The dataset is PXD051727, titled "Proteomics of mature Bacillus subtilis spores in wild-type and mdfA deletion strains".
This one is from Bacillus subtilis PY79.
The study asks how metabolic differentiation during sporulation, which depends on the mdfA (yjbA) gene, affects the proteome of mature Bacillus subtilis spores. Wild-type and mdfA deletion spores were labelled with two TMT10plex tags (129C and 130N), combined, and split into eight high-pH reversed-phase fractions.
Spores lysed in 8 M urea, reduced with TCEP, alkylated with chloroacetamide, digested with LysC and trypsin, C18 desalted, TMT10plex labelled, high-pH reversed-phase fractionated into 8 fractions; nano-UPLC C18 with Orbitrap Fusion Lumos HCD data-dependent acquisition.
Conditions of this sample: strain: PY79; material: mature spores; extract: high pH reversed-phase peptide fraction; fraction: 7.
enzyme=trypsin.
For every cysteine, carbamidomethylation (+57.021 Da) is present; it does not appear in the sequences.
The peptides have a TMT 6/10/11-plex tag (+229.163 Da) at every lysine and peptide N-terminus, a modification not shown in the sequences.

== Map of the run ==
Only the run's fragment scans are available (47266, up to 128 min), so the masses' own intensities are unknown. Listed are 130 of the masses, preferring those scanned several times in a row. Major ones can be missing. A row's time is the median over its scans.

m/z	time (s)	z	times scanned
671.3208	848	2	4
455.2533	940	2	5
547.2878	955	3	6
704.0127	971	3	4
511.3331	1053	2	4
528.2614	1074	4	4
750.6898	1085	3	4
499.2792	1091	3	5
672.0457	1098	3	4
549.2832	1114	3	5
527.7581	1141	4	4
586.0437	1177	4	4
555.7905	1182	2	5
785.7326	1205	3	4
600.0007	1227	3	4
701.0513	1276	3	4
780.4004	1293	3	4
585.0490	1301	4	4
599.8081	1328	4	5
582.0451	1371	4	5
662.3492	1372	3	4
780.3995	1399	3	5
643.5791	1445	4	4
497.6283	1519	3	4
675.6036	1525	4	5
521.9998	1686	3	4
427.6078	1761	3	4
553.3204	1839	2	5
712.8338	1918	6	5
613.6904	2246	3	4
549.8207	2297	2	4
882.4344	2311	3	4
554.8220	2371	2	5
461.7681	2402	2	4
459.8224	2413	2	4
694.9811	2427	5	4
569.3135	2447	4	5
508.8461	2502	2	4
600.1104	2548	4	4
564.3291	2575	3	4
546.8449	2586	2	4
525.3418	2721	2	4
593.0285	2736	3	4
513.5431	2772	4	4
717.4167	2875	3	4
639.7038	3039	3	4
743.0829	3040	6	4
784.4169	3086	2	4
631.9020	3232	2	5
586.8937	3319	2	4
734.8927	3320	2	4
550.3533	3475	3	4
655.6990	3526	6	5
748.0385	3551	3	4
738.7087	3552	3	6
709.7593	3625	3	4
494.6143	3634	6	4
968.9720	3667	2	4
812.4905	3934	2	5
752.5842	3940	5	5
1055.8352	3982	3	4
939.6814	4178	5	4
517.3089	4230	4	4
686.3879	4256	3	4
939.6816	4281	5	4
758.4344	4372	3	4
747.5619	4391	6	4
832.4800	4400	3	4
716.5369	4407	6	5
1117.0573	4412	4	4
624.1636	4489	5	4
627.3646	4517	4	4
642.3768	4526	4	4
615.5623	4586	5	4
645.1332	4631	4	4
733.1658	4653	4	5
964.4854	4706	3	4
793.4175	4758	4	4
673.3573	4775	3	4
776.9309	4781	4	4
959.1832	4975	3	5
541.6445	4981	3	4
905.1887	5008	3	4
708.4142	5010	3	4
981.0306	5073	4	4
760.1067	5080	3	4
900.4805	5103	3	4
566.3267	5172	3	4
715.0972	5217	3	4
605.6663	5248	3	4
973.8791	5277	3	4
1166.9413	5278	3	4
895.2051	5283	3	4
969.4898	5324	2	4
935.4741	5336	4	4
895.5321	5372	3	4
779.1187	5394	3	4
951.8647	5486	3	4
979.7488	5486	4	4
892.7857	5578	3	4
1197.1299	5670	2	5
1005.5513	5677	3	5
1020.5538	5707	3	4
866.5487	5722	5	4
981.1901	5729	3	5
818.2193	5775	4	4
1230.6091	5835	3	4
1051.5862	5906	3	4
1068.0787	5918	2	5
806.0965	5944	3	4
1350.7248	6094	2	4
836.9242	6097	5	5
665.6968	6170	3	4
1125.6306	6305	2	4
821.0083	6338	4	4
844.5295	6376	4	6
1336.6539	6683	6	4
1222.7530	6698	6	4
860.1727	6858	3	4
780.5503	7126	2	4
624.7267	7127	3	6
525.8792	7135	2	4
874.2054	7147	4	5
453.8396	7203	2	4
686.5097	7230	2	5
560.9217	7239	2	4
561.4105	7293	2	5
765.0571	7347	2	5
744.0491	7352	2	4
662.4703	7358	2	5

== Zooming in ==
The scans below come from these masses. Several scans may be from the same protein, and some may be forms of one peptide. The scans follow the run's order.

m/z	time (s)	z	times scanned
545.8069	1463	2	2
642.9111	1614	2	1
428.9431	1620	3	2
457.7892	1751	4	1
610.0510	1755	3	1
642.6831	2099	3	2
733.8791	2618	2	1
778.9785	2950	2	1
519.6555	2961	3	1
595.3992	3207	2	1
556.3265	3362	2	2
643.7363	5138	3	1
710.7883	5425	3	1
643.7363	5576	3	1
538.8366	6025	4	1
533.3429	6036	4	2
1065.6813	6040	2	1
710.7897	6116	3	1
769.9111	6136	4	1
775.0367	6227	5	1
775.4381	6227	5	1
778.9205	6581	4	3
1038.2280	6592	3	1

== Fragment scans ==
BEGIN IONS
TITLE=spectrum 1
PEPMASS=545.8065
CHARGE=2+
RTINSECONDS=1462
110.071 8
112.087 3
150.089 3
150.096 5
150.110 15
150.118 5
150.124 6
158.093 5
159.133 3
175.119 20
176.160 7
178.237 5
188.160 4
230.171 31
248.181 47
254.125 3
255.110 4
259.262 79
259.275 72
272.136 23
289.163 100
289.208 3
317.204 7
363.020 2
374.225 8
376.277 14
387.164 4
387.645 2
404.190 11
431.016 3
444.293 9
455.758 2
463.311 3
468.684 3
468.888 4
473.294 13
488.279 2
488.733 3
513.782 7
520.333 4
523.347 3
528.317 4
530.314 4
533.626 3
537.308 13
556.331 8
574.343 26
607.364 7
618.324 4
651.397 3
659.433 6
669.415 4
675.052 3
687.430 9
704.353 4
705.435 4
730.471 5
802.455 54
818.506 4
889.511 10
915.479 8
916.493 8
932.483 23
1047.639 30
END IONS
Annotated peaks: 175.119 y1 | 289.163 y2 | 404.190 y3 | 618.324 y5 | 317.204 b1 | 374.225 b2 | 473.294 b3 | 574.343 b4 | 687.430 b5 | 802.455 b6 | 916.493 b7 | 158.093 y1-NH3 | 272.136 y2-NH3 | 387.164 y3-NH3 | 556.331 b4-H2O | 669.415 b5-H2O | 289.208 a1 | 659.433 a5 | 112.087 imm(R-NH3) | 230.171 whole tag
Proposed peptide: SGVTIDNR - 99%

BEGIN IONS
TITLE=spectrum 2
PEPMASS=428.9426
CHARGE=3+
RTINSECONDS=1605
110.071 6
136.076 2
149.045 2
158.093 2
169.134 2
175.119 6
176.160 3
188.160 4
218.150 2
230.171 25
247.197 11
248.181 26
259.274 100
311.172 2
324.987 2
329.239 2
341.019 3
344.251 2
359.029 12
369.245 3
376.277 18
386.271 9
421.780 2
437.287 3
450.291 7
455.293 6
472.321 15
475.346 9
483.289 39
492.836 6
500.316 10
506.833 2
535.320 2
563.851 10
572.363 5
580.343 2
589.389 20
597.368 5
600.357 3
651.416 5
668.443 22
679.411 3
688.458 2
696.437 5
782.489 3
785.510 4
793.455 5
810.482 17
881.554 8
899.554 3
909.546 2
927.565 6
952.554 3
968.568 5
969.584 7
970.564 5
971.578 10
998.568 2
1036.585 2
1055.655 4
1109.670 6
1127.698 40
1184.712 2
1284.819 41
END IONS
Annotated peaks: 376.277 y1 | 475.346 y2 | 589.389 y3 | 688.458 y4 | 785.510 y5 | 899.554 y6 | 386.271 b1 | 500.316 b2 | 597.368 b3 | 696.437 b4 | 810.482 b5 | 909.546 b6 | 572.363 y3-NH3 | 483.289 b2-NH3 | 580.343 b3-NH3 | 679.411 b4-NH3 | 793.455 b5-NH3 | 472.321 a2 | 668.443 a4 | 782.489 a5 | 881.554 a6 | 1284.819 precursor | 311.172 internal-NPV | 230.171 whole tag
Proposed peptide: RNPVNVK - 99%

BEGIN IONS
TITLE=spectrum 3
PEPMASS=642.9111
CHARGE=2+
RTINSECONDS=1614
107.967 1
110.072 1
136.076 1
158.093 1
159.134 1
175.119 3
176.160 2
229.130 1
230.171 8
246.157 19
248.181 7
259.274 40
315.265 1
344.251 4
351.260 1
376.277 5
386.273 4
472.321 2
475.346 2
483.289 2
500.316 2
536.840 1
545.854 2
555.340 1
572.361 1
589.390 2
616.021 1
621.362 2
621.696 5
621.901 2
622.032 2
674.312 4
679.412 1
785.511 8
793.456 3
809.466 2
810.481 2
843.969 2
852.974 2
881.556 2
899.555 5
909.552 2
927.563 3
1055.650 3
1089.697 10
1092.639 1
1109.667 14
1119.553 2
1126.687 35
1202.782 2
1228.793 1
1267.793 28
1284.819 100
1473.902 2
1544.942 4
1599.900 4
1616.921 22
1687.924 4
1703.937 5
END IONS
The same neutral mass as scan 2, at another charge and at about the same time. Shared peaks include scan 2's b2, b5, b6, y1, y2, y3, y5 and y6.
Annotated peaks: 376.277 y1 | 475.346 y2 | 589.390 y3 | 785.511 y5 | 899.555 y6 | 386.273 b1 | 500.316 b2 | 810.481 b5 | 909.552 b6 | 572.361 y3-NH3 | 483.289 b2-NH3 | 679.412 b4-NH3 | 793.456 b5-NH3 | 472.321 a2 | 881.556 a6 | 1284.819 precursor | 230.171 whole tag
Proposed peptide: RNPVNVK - 90%

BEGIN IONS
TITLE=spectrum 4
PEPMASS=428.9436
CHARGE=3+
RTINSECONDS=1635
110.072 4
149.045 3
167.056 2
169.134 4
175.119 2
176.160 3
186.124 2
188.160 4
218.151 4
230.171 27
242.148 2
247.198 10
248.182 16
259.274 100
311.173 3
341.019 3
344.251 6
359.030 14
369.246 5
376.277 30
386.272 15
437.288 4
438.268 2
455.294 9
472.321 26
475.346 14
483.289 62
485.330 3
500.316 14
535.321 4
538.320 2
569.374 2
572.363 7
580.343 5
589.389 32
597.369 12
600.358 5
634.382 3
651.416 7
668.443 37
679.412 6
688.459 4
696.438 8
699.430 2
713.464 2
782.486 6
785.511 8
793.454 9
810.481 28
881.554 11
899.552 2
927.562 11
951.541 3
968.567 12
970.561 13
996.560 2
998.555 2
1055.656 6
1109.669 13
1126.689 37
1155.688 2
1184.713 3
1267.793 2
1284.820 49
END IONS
The same neutral mass as scan 3, in a different charge state and at about the same time. Recurring here: scan 3's b1, b2, b5, y1, y2, y3, y5 and y6.
Annotated peaks: 376.277 y1 | 475.346 y2 | 589.389 y3 | 688.459 y4 | 785.511 y5 | 899.552 y6 | 386.272 b1 | 500.316 b2 | 597.369 b3 | 696.438 b4 | 810.481 b5 | 572.363 y3-NH3 | 483.289 b2-NH3 | 242.148 b2-NH3++ | 580.343 b3-NH3 | 679.412 b4-NH3 | 793.454 b5-NH3 | 472.321 a2 | 569.374 a3 | 668.443 a4 | 782.486 a5 | 1284.820 precursor | 311.173 internal-NPV | 230.171 whole tag
Proposed peptide: RNPVNVK - 99%

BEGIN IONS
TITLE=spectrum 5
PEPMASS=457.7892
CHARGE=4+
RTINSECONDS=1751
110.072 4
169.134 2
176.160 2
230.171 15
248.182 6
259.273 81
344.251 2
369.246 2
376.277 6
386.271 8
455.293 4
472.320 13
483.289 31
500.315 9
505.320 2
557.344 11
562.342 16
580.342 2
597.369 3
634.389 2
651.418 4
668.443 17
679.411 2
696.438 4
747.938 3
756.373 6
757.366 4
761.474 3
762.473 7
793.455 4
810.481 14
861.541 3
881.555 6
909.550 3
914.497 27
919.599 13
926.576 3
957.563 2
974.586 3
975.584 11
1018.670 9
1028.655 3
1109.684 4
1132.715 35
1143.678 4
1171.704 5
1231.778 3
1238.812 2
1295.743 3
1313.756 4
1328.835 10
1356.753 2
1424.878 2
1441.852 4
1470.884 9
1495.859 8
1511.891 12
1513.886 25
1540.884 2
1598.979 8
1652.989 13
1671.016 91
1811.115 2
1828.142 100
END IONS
Relative to scan 4, the neutral mass is about 543.32 Da heavier. The peaks in common include that scan's b1, b2, b3, b4, b5 and y1. Moved by the same mass: scan 4's y2 to 1018.670 (y5 here), y3 to 1132.715 (y6 here), y4 to 1231.778 (y7 here), y5 to 1328.835 (y8 here).
Annotated peaks: 376.277 y1 | 505.320 y2 | 562.342 y3 | 919.599 y4 | 1018.670 y5 | 1132.715 y6 | 1231.778 y7 | 1328.835 y8 | 386.271 b1 | 500.315 b2 | 597.369 b3 | 696.438 b4 | 810.481 b5 | 909.550 b6 | 1424.878 y9-H2O | 483.289 b2-NH3 | 580.342 b3-NH3 | 679.411 b4-NH3 | 793.455 b5-NH3 | 472.320 a2 | 668.443 a4 | 881.555 a6 | 1828.142 precursor | 230.171 whole tag
Proposed peptide: RNPVNVKGEK - 99%

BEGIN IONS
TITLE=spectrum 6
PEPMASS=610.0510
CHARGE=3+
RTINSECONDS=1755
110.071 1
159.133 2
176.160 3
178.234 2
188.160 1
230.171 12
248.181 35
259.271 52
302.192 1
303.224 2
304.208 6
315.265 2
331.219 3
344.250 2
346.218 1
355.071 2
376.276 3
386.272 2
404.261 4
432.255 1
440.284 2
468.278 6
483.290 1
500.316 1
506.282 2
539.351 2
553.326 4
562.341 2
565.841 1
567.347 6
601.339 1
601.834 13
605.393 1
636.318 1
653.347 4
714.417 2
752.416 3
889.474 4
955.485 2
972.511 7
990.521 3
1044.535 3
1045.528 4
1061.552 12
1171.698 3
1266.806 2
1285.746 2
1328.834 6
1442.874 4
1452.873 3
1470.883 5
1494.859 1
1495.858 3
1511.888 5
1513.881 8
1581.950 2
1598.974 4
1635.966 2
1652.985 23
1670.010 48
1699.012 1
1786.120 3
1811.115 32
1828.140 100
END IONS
The same neutral mass as scan 5, at another charge and at about the same time. The peaks in common include that scan's b1, b2, y1, y3 and y8.
Annotated peaks: 376.276 y1 | 562.341 y3 | 1328.834 y8 | 1442.874 y9 | 386.272 b1 | 500.316 b2 | 1266.806 b7 | 1452.873 b9 | 483.290 b2-NH3 | 1828.140 precursor | 230.171 whole tag
Proposed peptide: RNPVNVKGEK - 90%

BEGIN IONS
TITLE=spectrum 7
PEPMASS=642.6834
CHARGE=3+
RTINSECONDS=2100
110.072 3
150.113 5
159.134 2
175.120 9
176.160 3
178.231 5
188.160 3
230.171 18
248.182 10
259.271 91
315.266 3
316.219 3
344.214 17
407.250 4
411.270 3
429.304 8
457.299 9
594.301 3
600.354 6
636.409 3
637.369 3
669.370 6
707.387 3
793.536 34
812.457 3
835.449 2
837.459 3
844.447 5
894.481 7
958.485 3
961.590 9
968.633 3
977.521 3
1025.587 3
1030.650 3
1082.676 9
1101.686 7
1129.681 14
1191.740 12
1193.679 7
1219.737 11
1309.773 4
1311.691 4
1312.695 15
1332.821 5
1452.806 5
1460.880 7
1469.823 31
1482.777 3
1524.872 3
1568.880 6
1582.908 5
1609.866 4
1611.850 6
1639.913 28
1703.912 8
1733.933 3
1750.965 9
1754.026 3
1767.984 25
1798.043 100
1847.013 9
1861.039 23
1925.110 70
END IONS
Annotated peaks: 175.120 y1 | 958.485 y9 | 411.270 b3++ | 1025.587 b5 | 1193.679 b7 | 669.370 y6-CH4SO | 837.459 y8-CH4SO | 894.481 y9-CH4SO | 961.590 b5-CH4SO | 1129.681 b7-CH4SO | 1733.933 b12-H2O | 793.536 a3 | 230.171 whole tag
Proposed peptide: SKFM(ox)GPAPM(ox)SQVR - 90%

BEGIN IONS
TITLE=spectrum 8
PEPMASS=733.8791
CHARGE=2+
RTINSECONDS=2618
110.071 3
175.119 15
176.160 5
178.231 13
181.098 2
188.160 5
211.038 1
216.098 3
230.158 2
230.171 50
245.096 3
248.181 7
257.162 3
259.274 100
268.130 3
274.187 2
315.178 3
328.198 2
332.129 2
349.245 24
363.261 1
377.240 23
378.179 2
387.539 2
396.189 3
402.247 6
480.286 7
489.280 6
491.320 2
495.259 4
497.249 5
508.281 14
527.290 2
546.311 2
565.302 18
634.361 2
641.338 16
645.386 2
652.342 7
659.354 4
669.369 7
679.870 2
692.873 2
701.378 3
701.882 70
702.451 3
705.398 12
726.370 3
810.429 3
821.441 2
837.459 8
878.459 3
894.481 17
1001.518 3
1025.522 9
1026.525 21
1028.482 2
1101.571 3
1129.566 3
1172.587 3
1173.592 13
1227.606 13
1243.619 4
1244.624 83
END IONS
Annotated peaks: 175.119 y1 | 274.187 y2 | 402.247 y3 | 489.280 y4 | 377.240 b1 | 508.281 b2 | 565.302 b3 | 257.162 y2-NH3 | 669.369 y6-CH4SO | 837.459 y8-CH4SO | 894.481 y9-CH4SO | 1025.522 y10-CH4SO | 349.245 a1 | 480.286 a2 | 701.378 precursor-CH4SO++ | 230.171 whole tag | 701.882 precursor-CH4SO++ 13C | 1026.525 y10-CH4SO 13C
Proposed peptide: FMGPAPM(ox)SQVR picked at isotope +1 - 95%

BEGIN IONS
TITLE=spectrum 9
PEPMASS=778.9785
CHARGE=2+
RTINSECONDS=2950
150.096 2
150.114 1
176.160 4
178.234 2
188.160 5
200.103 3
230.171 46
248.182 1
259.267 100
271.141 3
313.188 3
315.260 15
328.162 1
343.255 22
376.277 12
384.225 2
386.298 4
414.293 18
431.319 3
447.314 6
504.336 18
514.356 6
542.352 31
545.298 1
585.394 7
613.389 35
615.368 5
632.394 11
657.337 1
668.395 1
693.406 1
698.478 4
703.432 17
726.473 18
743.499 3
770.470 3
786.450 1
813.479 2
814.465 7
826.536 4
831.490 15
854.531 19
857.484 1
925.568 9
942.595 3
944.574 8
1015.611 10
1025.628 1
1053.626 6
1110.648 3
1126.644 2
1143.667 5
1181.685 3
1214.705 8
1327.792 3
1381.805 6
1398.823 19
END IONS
Annotated peaks: 376.277 y1 | 447.314 y2 | 504.336 y3 | 632.394 y4 | 703.432 y5 | 831.490 y6 | 944.574 y7 | 1015.611 y8 | 1143.667 y9 | 1214.705 y10 | 343.255 b1 | 414.293 b2 | 542.352 b3 | 613.389 b4 | 726.473 b5 | 854.531 b6 | 925.568 b7 | 1053.626 b8 | 1110.648 b9 | 1181.685 b10 | 615.368 y4-NH3 | 814.465 y6-NH3 | 1126.644 y9-NH3 | 315.260 a1 | 386.298 a2 | 514.356 a3 | 585.394 a4 | 698.478 a5 | 826.536 a6 | 1025.628 a8 | 770.470 precursor-NH3++ | 200.103 internal-AQ | 271.141 internal-AQA | 313.188 internal-QAI | 328.162 internal-QAQ | 384.225 internal-AQAI | 230.171 whole tag
Proposed peptide: LAQAIQAQGAK - 99%

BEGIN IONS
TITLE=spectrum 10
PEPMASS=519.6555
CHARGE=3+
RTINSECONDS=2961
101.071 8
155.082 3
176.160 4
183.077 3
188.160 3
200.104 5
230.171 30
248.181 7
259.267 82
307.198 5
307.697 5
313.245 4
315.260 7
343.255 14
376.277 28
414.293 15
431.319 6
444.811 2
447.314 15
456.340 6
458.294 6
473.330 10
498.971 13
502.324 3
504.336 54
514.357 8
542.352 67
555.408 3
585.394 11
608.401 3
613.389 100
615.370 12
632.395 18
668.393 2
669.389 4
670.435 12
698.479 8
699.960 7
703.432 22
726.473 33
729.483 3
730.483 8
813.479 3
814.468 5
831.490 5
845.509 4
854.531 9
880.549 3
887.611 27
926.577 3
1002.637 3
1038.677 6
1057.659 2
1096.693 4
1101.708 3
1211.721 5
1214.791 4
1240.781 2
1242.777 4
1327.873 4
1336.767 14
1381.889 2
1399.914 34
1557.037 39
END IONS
The same neutral mass as scan 9, in a different charge state and at about the same time. Recurring here: scan 9's b5, b6, y1, y2, y3, y4, y5 and y6.
Annotated peaks: 376.277 y1 | 447.314 y2 | 504.336 y3 | 632.395 y4 | 703.432 y5 | 831.490 y6 | 343.255 b1 | 414.293 b2 | 542.352 b3 | 613.389 b4 | 726.473 b5 | 854.531 b6 | 615.370 y4-NH3 | 814.468 y6-NH3 | 315.260 a1 | 514.357 a3 | 585.394 a4 | 698.479 a5 | 200.104 internal-AQ | 101.071 imm(Q) | 230.171 whole tag
Proposed peptide: LAQAIQAQGAK - 99%

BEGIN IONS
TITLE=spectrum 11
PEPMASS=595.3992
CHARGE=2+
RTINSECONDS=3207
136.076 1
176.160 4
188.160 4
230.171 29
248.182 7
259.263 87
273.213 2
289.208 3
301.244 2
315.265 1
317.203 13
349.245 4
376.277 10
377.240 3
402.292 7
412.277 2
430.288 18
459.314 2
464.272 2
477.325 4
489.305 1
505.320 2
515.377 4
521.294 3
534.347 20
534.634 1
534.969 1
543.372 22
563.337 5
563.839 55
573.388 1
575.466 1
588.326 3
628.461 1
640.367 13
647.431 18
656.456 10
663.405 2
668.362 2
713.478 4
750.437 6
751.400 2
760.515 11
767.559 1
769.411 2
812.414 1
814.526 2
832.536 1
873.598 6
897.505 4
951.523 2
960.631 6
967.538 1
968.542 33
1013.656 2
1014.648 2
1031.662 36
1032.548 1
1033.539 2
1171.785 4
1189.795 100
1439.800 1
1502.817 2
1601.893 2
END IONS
Annotated peaks: 376.277 y1 | 477.325 y2 | 534.347 y3 | 647.431 y4 | 760.515 y5 | 873.598 y6 | 317.203 b1 | 430.288 b2 | 543.372 b3 | 656.456 b4 | 713.478 b5 | 814.526 b6 | 459.314 y2-H2O | 412.277 b2-H2O | 289.208 a1 | 402.292 a2 | 515.377 a3 | 628.461 a4 | 1189.795 precursor | 230.171 whole tag
Proposed peptide: SIIIGTK - 99%

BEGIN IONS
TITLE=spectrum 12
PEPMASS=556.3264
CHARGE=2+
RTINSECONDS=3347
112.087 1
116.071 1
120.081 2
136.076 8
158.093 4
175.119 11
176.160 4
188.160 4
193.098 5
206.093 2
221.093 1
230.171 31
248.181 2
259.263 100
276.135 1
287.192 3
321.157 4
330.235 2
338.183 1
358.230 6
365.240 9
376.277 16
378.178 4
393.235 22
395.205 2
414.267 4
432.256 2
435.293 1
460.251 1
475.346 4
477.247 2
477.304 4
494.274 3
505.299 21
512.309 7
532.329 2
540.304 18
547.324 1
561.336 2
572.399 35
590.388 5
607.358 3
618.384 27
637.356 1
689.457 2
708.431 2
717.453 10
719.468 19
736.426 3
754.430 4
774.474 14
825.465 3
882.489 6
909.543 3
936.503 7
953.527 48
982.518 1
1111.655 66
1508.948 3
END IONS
Annotated peaks: 175.119 y1 | 338.183 y2 | 395.205 y3 | 494.274 y4 | 607.358 y5 | 754.430 y6 | 825.465 y7 | 287.192 b1 | 358.230 b2 | 505.299 b3 | 618.384 b4 | 717.453 b5 | 774.474 b6 | 158.093 y1-NH3 | 321.157 y2-NH3 | 378.178 y3-NH3 | 477.247 y4-NH3 | 330.235 a2 | 477.304 a3 | 590.388 a4 | 689.457 a5 | 547.324 precursor-H2O++ | 1111.655 precursor | 112.087 imm(R-NH3) | 120.081 imm(F) | 136.076 imm(Y) | 230.171 whole tag
Proposed peptide: GAFLVGYR - 99%

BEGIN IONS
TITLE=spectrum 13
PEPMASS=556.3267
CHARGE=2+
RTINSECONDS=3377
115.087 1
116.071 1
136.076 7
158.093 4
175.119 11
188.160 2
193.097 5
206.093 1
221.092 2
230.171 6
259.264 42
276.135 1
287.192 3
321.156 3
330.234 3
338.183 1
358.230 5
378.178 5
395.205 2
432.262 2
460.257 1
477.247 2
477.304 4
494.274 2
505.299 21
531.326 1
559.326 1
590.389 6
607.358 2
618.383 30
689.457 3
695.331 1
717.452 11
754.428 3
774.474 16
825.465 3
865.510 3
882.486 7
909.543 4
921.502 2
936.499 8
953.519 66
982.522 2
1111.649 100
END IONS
The same precursor as scan 12. Recurring here: that scan's b6, y1, y2, y3, y4, y5, y6 and y7.
Annotated peaks: 175.119 y1 | 338.183 y2 | 395.205 y3 | 494.274 y4 | 607.358 y5 | 754.428 y6 | 825.465 y7 | 287.192 b1 | 358.230 b2 | 505.299 b3 | 618.383 b4 | 717.452 b5 | 774.474 b6 | 158.093 y1-NH3 | 321.156 y2-NH3 | 378.178 y3-NH3 | 477.247 y4-NH3 | 330.234 a2 | 477.304 a3 | 590.389 a4 | 689.457 a5 | 1111.649 precursor | 136.076 imm(Y) | 230.171 whole tag
Proposed peptide: GAFLVGYR - 99%

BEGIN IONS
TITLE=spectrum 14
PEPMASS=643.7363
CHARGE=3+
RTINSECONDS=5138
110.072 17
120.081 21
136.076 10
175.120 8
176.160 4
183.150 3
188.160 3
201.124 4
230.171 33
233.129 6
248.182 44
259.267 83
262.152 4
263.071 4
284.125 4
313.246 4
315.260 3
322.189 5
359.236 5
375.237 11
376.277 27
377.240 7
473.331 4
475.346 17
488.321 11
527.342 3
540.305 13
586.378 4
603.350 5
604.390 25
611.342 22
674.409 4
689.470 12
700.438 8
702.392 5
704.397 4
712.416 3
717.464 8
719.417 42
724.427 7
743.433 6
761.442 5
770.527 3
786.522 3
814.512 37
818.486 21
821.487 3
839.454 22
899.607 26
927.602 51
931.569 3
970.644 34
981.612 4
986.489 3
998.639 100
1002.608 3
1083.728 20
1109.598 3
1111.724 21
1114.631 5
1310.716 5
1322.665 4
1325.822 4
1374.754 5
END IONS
Annotated peaks: 376.277 y1 | 475.346 y2 | 604.390 y3 | 719.417 y4 | 818.486 y5 | 931.569 y6 | 1002.608 y7 | 717.464 b4 | 359.236 b4++ | 814.512 b5 | 927.602 b6 | 998.639 b7 | 1111.724 b8 | 1325.822 b10 | 586.378 y3-H2O | 702.392 y4-NH3 | 700.438 b4-NH3 | 981.612 b7-NH3 | 689.470 a4 | 786.522 a5 | 899.607 a6 | 970.644 a7 | 1083.728 a8 | 120.081 imm(F) | 230.171 whole tag
Proposed peptide: RLAFPLAIVDEVK - 99%

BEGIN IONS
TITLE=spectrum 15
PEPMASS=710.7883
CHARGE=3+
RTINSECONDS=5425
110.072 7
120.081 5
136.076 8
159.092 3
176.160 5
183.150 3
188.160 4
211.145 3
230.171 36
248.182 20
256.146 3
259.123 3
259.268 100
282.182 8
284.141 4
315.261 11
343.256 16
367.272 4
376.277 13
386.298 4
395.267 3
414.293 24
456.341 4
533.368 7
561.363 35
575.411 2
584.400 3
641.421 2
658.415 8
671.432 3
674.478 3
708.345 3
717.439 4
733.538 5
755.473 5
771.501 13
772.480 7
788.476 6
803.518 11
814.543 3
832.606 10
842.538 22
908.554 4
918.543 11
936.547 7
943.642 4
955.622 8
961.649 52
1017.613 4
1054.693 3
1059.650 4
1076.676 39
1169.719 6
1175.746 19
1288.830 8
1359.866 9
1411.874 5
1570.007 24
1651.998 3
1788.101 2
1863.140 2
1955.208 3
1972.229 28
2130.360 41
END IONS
Annotated peaks: 376.277 y1 | 733.538 y2 | 367.272 y2++ | 832.606 y3 | 961.649 y4 | 1076.676 y5 | 1175.746 y6 | 1288.830 y7 | 1359.866 y8 | 1570.007 y10 | 1788.101 y12 | 343.256 b1 | 414.293 b2 | 561.363 b3 | 658.415 b4 | 771.501 b5 | 842.538 b6 | 955.622 b7 | 1054.693 b8 | 1169.719 b9 | 943.642 y4-H2O | 1059.650 y5-NH3 | 671.432 y8-H2O++ | 315.261 a1 | 386.298 a2 | 533.368 a3 | 814.543 a6 | 2130.360 precursor | 183.150 internal-PL-CO | 211.145 internal-PL | 282.182 internal-PLA | 395.267 internal-PLAI | 120.081 imm(F) | 230.171 whole tag
Proposed peptide: LAFPLAIVDEVKK - 99%

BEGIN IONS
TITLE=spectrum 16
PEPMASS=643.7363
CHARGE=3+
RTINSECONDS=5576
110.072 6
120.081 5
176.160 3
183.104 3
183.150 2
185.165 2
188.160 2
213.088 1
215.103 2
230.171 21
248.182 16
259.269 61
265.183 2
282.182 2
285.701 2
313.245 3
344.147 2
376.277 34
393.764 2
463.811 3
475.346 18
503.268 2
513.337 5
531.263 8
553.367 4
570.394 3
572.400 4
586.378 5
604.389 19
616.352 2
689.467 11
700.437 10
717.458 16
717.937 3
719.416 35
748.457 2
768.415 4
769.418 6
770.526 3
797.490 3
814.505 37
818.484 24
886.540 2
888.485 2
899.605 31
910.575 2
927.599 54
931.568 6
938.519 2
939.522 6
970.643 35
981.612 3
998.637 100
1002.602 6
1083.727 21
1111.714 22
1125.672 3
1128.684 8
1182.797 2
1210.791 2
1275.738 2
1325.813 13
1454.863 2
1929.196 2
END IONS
Same precursor as scan 14, but 7 min later. The peaks in common include that scan's b10, y1, y2, y3, y4, y5, y6 and y7.
Annotated peaks: 376.277 y1 | 475.346 y2 | 604.389 y3 | 719.416 y4 | 818.484 y5 | 931.568 y6 | 1002.602 y7 | 570.394 b3 | 285.701 b3++ | 717.458 b4 | 927.599 b6 | 998.637 b7 | 1111.714 b8 | 1210.791 b9 | 1325.813 b10 | 1454.863 b11 | 586.378 y3-H2O | 553.367 b3-NH3 | 700.437 b4-NH3 | 797.490 b5-NH3 | 910.575 b6-NH3 | 981.612 b7-NH3 | 689.467 a4 | 899.605 a6 | 970.643 a7 | 1083.727 a8 | 1182.797 a9 | 1929.196 precursor | 215.103 internal-VD | 282.182 internal-PLA | 344.147 internal-VDE | 120.081 imm(F) | 230.171 whole tag
Proposed peptide: RLAFPLAIVDEVK - 99%

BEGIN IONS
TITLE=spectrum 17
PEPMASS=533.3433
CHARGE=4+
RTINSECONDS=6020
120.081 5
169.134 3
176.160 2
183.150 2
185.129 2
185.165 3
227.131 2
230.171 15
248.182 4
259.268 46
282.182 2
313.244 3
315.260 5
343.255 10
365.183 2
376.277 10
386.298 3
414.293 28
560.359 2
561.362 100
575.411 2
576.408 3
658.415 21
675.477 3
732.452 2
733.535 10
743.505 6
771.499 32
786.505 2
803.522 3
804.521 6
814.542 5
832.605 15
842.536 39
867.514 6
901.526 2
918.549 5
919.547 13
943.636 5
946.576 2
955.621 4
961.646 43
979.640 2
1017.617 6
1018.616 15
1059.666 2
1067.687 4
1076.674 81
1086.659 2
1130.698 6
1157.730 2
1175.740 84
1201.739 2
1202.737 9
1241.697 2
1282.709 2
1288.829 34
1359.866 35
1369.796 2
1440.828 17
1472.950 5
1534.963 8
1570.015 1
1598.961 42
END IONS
The same neutral mass as scan 15, in a different charge state, but 10 min later. The peaks in common include that scan's y2, y3, y4, y5, y6, y7, y8 and y10.
Annotated peaks: 376.277 y1 | 733.535 y2 | 832.605 y3 | 961.646 y4 | 1076.674 y5 | 1175.740 y6 | 1288.829 y7 | 1359.866 y8 | 1472.950 y9 | 1570.015 y10 | 343.255 b1 | 414.293 b2 | 561.362 b3 | 658.415 b4 | 771.499 b5 | 842.536 b6 | 955.621 b7 | 943.636 y4-H2O | 1157.730 y6-H2O | 315.260 a1 | 386.298 a2 | 743.505 a5 | 814.542 a6 | 185.129 internal-LA | 282.182 internal-PLA | 120.081 imm(F) | 230.171 whole tag
Proposed peptide: LAFPLAIVDEVKK - 99%

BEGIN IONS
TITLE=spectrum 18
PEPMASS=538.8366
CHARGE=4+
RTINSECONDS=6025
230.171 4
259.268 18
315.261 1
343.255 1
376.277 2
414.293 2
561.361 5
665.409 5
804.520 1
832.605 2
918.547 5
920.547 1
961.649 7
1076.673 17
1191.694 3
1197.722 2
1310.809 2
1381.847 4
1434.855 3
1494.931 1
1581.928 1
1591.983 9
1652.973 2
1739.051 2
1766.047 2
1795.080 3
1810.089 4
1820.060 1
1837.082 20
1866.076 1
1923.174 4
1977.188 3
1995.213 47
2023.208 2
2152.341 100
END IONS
Against scan 17, the neutral mass is about 21.97 Da heavier. The peaks in common include scan 17's b1, b2, b3, y1, y3 and y4. Moved by the same mass: scan 17's y6 to 1197.722, y7 to 1310.809, y8 to 1381.847, y9 to 1494.931, y10 to 1591.983.
Annotated peaks: 376.277 y1 | 832.605 y3 | 961.649 y4 | 1197.722 y6 | 1310.809 y7 | 1381.847 y8 | 1494.931 y9 | 1591.983 y10 | 1739.051 y11 | 1810.089 y12 | 343.255 b1 | 414.293 b2 | 561.361 b3 | 1191.694 b9 | 315.261 a1 | 1076.673 precursor++ | 2152.341 precursor | 230.171 whole tag
Proposed peptide: LAFPLAIVDEVKK + a sodium ion in place of a proton (+21.982 Da) (site open) - 90%

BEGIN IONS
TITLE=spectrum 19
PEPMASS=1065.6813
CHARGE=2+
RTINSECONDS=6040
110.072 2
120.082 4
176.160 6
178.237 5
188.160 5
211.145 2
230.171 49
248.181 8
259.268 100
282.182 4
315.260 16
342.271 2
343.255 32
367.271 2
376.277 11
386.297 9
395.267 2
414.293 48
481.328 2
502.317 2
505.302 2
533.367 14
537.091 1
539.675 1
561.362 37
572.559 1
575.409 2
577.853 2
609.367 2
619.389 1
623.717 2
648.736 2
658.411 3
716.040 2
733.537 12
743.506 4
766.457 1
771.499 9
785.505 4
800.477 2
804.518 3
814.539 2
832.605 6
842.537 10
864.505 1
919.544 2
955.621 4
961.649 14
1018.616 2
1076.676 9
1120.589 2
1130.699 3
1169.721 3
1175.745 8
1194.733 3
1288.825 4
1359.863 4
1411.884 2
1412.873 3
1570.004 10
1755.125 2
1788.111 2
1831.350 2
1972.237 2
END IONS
Same neutral mass as scan 17, at another charge and at about the same time. Shared peaks include scan 17's y2, y3, y4, y5, y6, y7, y8 and y10.
Annotated peaks: 376.277 y1 | 733.537 y2 | 832.605 y3 | 961.649 y4 | 1076.676 y5 | 1175.745 y6 | 1288.825 y7 | 1359.863 y8 | 1570.004 y10 | 785.505 y10++ | 1788.111 y12 | 343.255 b1 | 414.293 b2 | 561.362 b3 | 658.411 b4 | 771.499 b5 | 842.537 b6 | 955.621 b7 | 1169.721 b9 | 315.260 a1 | 386.297 a2 | 533.367 a3 | 743.506 a5 | 814.539 a6 | 211.145 internal-PL | 282.182 internal-PLA | 395.267 internal-PLAI | 609.367 internal-PLAIVD | 120.082 imm(F) | 230.171 whole tag
Proposed peptide: LAFPLAIVDEVKK - 99%

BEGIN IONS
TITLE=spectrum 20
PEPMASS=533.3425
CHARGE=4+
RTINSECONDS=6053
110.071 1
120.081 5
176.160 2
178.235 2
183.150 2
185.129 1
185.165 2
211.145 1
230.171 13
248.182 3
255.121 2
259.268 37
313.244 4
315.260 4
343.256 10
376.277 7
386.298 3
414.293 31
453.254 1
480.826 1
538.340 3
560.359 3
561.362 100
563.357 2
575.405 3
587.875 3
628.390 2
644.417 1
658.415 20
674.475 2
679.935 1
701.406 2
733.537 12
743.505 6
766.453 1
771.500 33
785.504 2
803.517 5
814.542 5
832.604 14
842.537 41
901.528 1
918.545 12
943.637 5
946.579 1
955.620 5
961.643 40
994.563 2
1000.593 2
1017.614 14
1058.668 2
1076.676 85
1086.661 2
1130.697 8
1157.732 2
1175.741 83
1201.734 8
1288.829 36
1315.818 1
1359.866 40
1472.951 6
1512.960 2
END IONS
The same neutral mass as scan 15, in a different charge state, but 10 min later. The peaks in common include scan 15's y1, y2, y3, y4, y5, y6, y7 and y8.
Annotated peaks: 376.277 y1 | 733.537 y2 | 832.604 y3 | 961.643 y4 | 1076.676 y5 | 1175.741 y6 | 1288.829 y7 | 1359.866 y8 | 1472.951 y9 | 785.504 y10++ | 343.256 b1 | 414.293 b2 | 561.362 b3 | 658.415 b4 | 771.500 b5 | 842.537 b6 | 955.620 b7 | 943.637 y4-H2O | 1058.668 y5-H2O | 1157.732 y6-H2O | 315.260 a1 | 386.298 a2 | 743.505 a5 | 814.542 a6 | 183.150 internal-PL-CO | 185.129 internal-LA | 211.145 internal-PL | 701.406 internal-DEVK | 120.081 imm(F) | 230.171 whole tag
Proposed peptide: LAFPLAIVDEVKK - 99%

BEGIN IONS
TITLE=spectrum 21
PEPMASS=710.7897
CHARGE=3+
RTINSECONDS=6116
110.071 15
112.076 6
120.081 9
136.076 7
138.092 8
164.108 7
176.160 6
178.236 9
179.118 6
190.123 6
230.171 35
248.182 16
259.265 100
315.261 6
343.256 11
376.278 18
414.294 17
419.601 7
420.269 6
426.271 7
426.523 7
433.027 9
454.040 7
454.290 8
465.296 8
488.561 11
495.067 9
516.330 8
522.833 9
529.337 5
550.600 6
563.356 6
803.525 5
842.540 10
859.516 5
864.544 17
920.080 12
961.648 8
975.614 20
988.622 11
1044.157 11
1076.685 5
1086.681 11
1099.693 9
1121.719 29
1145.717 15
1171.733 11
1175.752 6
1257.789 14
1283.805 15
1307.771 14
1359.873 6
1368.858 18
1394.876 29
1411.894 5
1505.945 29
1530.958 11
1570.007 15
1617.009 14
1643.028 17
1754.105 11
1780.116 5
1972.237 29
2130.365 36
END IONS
The same neutral mass as scan 19, at another charge. Recurring here: that scan's b2, b6, y1, y4, y5, y6, y8 and y10.
Annotated peaks: 376.278 y1 | 961.648 y4 | 1076.685 y5 | 1175.752 y6 | 1359.873 y8 | 1570.007 y10 | 343.256 b1 | 414.294 b2 | 842.540 b6 | 315.261 a1 | 2130.365 precursor | 120.081 imm(F) | 230.171 whole tag
Proposed peptide: LAFPLAIVDEVKK - 90%

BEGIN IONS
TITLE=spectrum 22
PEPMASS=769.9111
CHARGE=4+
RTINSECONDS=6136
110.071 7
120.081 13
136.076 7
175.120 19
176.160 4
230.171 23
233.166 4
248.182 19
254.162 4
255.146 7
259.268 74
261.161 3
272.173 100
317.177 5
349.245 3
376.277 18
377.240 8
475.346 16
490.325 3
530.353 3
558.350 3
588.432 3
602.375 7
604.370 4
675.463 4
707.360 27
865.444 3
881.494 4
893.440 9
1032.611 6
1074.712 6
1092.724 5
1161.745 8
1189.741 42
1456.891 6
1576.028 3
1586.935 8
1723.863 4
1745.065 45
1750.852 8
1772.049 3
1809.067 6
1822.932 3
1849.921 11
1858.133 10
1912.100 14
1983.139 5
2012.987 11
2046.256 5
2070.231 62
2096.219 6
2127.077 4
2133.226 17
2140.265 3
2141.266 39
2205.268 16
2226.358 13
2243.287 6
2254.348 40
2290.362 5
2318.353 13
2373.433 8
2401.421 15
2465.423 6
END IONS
Annotated peaks: none made
Proposed peptide: unidentified
A peptide near this m/z would explain some peaks: FLGGIKDM(ox)KDLPDALFIIDPR/4 at m/z 770.20, with 175.120 y1 | 272.173 y2 | 490.325 b2 | 1074.712 b6 | 1189.741 b7 | 2205.268 b14 | 2318.353 b15 | 2465.423 b16

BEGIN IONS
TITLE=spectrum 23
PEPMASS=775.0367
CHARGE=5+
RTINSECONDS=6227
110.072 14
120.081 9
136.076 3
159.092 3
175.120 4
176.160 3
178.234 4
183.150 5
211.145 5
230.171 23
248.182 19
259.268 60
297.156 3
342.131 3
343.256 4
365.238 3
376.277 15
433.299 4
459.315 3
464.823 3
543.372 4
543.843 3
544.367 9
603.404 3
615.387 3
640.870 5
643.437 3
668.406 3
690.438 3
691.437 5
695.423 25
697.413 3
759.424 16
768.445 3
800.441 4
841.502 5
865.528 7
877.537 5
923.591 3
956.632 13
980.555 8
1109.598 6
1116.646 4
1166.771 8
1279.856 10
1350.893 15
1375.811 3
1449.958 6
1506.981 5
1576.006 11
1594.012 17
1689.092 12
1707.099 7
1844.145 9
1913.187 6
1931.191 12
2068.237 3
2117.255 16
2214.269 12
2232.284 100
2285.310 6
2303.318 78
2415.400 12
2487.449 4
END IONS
Annotated peaks: 175.120 y1 | 759.424 y7 | 956.632 b5 | 1166.771 b7 | 1279.856 b8 | 1350.893 b9 | 1449.958 b10 | 1506.981 b11 | 1594.012 b12 | 1707.099 b13 | 1844.145 b14 | 615.387 b14+++ | 1931.191 b15 | 2117.255 b17 | 2232.284 b18 | 1116.646 b18++ | 2303.318 b19 | 768.445 b19+++ | 2487.449 b21 | 695.423 y7-CH4SO | 865.528 y9-CH4SO | 1576.006 b12-H2O | 1689.092 b13-H2O | 1913.187 b15-H2O | 2214.269 b18-H2O | 2285.310 b19-H2O | 183.150 internal-PL-CO | 211.145 internal-PL | 110.072 imm(H) | 230.171 whole tag
Proposed peptide: VGNKVPLIAVGSIHSADDALAVIENGIPLVAM(ox)GR - 90%

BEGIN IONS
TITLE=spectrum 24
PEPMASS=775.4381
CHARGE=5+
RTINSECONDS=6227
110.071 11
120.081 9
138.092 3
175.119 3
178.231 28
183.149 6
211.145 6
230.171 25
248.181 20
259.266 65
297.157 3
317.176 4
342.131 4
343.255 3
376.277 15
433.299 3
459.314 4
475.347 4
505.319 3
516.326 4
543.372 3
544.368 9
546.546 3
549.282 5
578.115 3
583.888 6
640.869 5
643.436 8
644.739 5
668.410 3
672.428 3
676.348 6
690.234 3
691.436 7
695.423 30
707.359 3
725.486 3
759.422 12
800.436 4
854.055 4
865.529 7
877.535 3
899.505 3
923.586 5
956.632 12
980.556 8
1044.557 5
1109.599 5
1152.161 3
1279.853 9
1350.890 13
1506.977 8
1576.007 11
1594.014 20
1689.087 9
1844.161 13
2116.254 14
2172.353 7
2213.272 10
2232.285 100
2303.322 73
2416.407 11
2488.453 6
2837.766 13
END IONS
Annotated peaks: 175.119 y1 | 549.282 y5 | 759.422 y7 | 1044.557 y10 | 956.632 b5 | 583.888 b7++ | 1279.853 b8 | 1350.890 b9 | 725.486 b10++ | 1506.977 b11 | 1594.014 b12 | 854.055 b13++ | 1844.161 b14 | 2232.285 b18 | 2303.322 b19 | 1152.161 b19++ | 2416.407 b20 | 695.423 y7-CH4SO | 865.529 y9-CH4SO | 980.556 y10-CH4SO | 1109.599 y11-CH4SO | 1576.007 b12-H2O | 1689.087 b13-H2O | 183.149 internal-PL-CO | 211.145 internal-PL | 110.071 imm(H) | 230.171 whole tag
Proposed peptide: VGNKVPLIAVGSIHSADDALAVIEN(deam)GIPLVAM(ox)GR picked at isotope +1 - 90%

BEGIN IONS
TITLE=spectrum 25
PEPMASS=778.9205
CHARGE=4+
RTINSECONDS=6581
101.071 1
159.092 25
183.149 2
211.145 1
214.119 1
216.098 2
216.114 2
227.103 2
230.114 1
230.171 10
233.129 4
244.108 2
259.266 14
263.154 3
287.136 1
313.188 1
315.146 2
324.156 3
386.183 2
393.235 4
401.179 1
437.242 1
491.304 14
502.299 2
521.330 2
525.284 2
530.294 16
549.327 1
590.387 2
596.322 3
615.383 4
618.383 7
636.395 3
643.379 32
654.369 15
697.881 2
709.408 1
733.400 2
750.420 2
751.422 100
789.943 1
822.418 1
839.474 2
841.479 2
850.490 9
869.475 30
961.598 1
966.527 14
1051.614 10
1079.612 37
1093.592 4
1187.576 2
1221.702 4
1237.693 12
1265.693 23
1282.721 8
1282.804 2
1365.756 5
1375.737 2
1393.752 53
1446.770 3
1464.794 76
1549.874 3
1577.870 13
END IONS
Annotated peaks: 491.304 y2 | 654.369 y3 | 751.422 y4 | 850.490 y5 | 1093.592 y7 | 393.235 b1 | 530.294 b2 | 643.379 b3 | 869.475 b5 | 966.527 b6 | 1079.612 b7 | 1265.693 b8 | 1393.752 b9 | 1464.794 b10 | 1577.870 b11 | 313.188 b3-H2O++ | 1375.737 b9-H2O | 1446.770 b10-H2O | 502.299 a2 | 615.383 a3 | 841.479 a5 | 1051.614 a7 | 1237.693 a8 | 1365.756 a9 | 1549.874 a11 | 183.149 internal-LP-CO | 211.145 internal-LP | 214.119 internal-VN | 216.098 internal-NT | 216.114 internal-GW-CO | 227.103 internal-PE | 230.114 internal-TQ | 244.108 internal-GW | 287.136 internal-TQG | 315.146 internal-WQ | 324.156 internal-PEP | 386.183 internal-WQA | 401.179 internal-NTQG | 437.242 internal-LPEP | 521.330 internal-YK | 525.284 internal-PLWQ | 596.322 internal-PLWQA | 618.383 internal-PYK | 709.408 internal-PLWQAI | 101.071 imm(Q) | 159.092 imm(W) | 230.171 whole tag
Proposed peptide: YHLPEPLWQAIVNTQGWVPYKD - 99%

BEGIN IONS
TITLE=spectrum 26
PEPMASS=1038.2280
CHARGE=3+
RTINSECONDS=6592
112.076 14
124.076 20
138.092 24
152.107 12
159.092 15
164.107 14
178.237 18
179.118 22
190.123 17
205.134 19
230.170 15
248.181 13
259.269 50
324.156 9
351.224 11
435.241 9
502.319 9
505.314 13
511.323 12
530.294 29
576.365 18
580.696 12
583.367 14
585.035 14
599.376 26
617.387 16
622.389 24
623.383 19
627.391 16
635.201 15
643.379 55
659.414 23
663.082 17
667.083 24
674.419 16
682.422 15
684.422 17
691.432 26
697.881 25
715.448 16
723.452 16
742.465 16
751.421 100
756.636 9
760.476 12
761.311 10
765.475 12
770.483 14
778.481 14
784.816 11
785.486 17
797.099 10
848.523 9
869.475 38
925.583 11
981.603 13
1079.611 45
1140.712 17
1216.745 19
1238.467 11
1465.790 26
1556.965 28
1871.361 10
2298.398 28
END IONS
The same neutral mass as scan 25, at another charge and at about the same time. Recurring here: that scan's b2, b3, b5, b7 and y4.
Annotated peaks: 751.421 y4 | 530.294 b2 | 643.379 b3 | 869.475 b5 | 435.241 b5++ | 1079.611 b7 | 324.156 internal-PEP | 159.092 imm(W) | 230.170 whole tag
Proposed peptide: YHLPEPLWQAIVNTQGWVPYKD - 60%; none of these - 40%

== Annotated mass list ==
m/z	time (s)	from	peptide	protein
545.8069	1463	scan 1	SGVTIDNR	yqiG (or a close relative)
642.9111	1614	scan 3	RNPVNVK	sdhB
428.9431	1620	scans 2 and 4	RNPVNVK	sdhB
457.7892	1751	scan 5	RNPVNVKGEK	sdhB
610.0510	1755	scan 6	RNPVNVKGEK	sdhB
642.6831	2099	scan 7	SKFM(ox)GPAPM(ox)SQVR	sdhB
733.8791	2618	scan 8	FMGPAPM(ox)SQVR picked at isotope +1	sdhB
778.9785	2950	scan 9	LAQAIQAQGAK	yqiG
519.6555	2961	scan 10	LAQAIQAQGAK	yqiG
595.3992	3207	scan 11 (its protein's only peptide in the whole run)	SIIIGTK	rulS (rests on one peptide)
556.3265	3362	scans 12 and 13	GAFLVGYR	yqiG
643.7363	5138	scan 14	RLAFPLAIVDEVK	yqiG
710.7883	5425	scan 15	LAFPLAIVDEVKK	yqiG
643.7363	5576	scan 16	RLAFPLAIVDEVK	yqiG
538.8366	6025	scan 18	LAFPLAIVDEVKK and a sodium ion in place of a proton (+21.982 Da), position not fixed by the fragments	yqiG
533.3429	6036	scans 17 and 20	LAFPLAIVDEVKK	yqiG
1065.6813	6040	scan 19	LAFPLAIVDEVKK	yqiG
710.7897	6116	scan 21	LAFPLAIVDEVKK	yqiG
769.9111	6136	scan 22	unassigned	-
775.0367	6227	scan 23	VGNKVPLIAVGSIHSADDALAVIENGIPLVAM(ox)GR	yqiG
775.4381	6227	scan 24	VGNKVPLIAVGSIHSADDALAVIEN(deam)GIPLVAM(ox)GR picked at isotope +1	yqiG
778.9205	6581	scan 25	YHLPEPLWQAIVNTQGWVPYKD	yqiG
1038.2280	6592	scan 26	YHLPEPLWQAIVNTQGWVPYKD (uncertain)	yqiG, if the peptide is right

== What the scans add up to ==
- Scans 1, 9, 10, 12, 13, 14, 15, 16, 17, 18, 19, 20, 21, 23, 24 and 25: 7 peptides of Probable NADH-dependent flavin oxidoreductase YqiG (yqiG, P54524). These scans cover residues 16-23, 90-100, 198-211, 219-226, 286-319 and 351-372 of its 372 residues. 1 of the peptides could also come from a close relative. Scan 26 may belong here too.
- Scans 2, 3, 4, 5, 6, 7 and 8: 4 peptides of Succinate dehydrogenase iron-sulfur subunit (sdhB, P08066). These scans cover residues 45-54 and 172-184 of its 253 residues.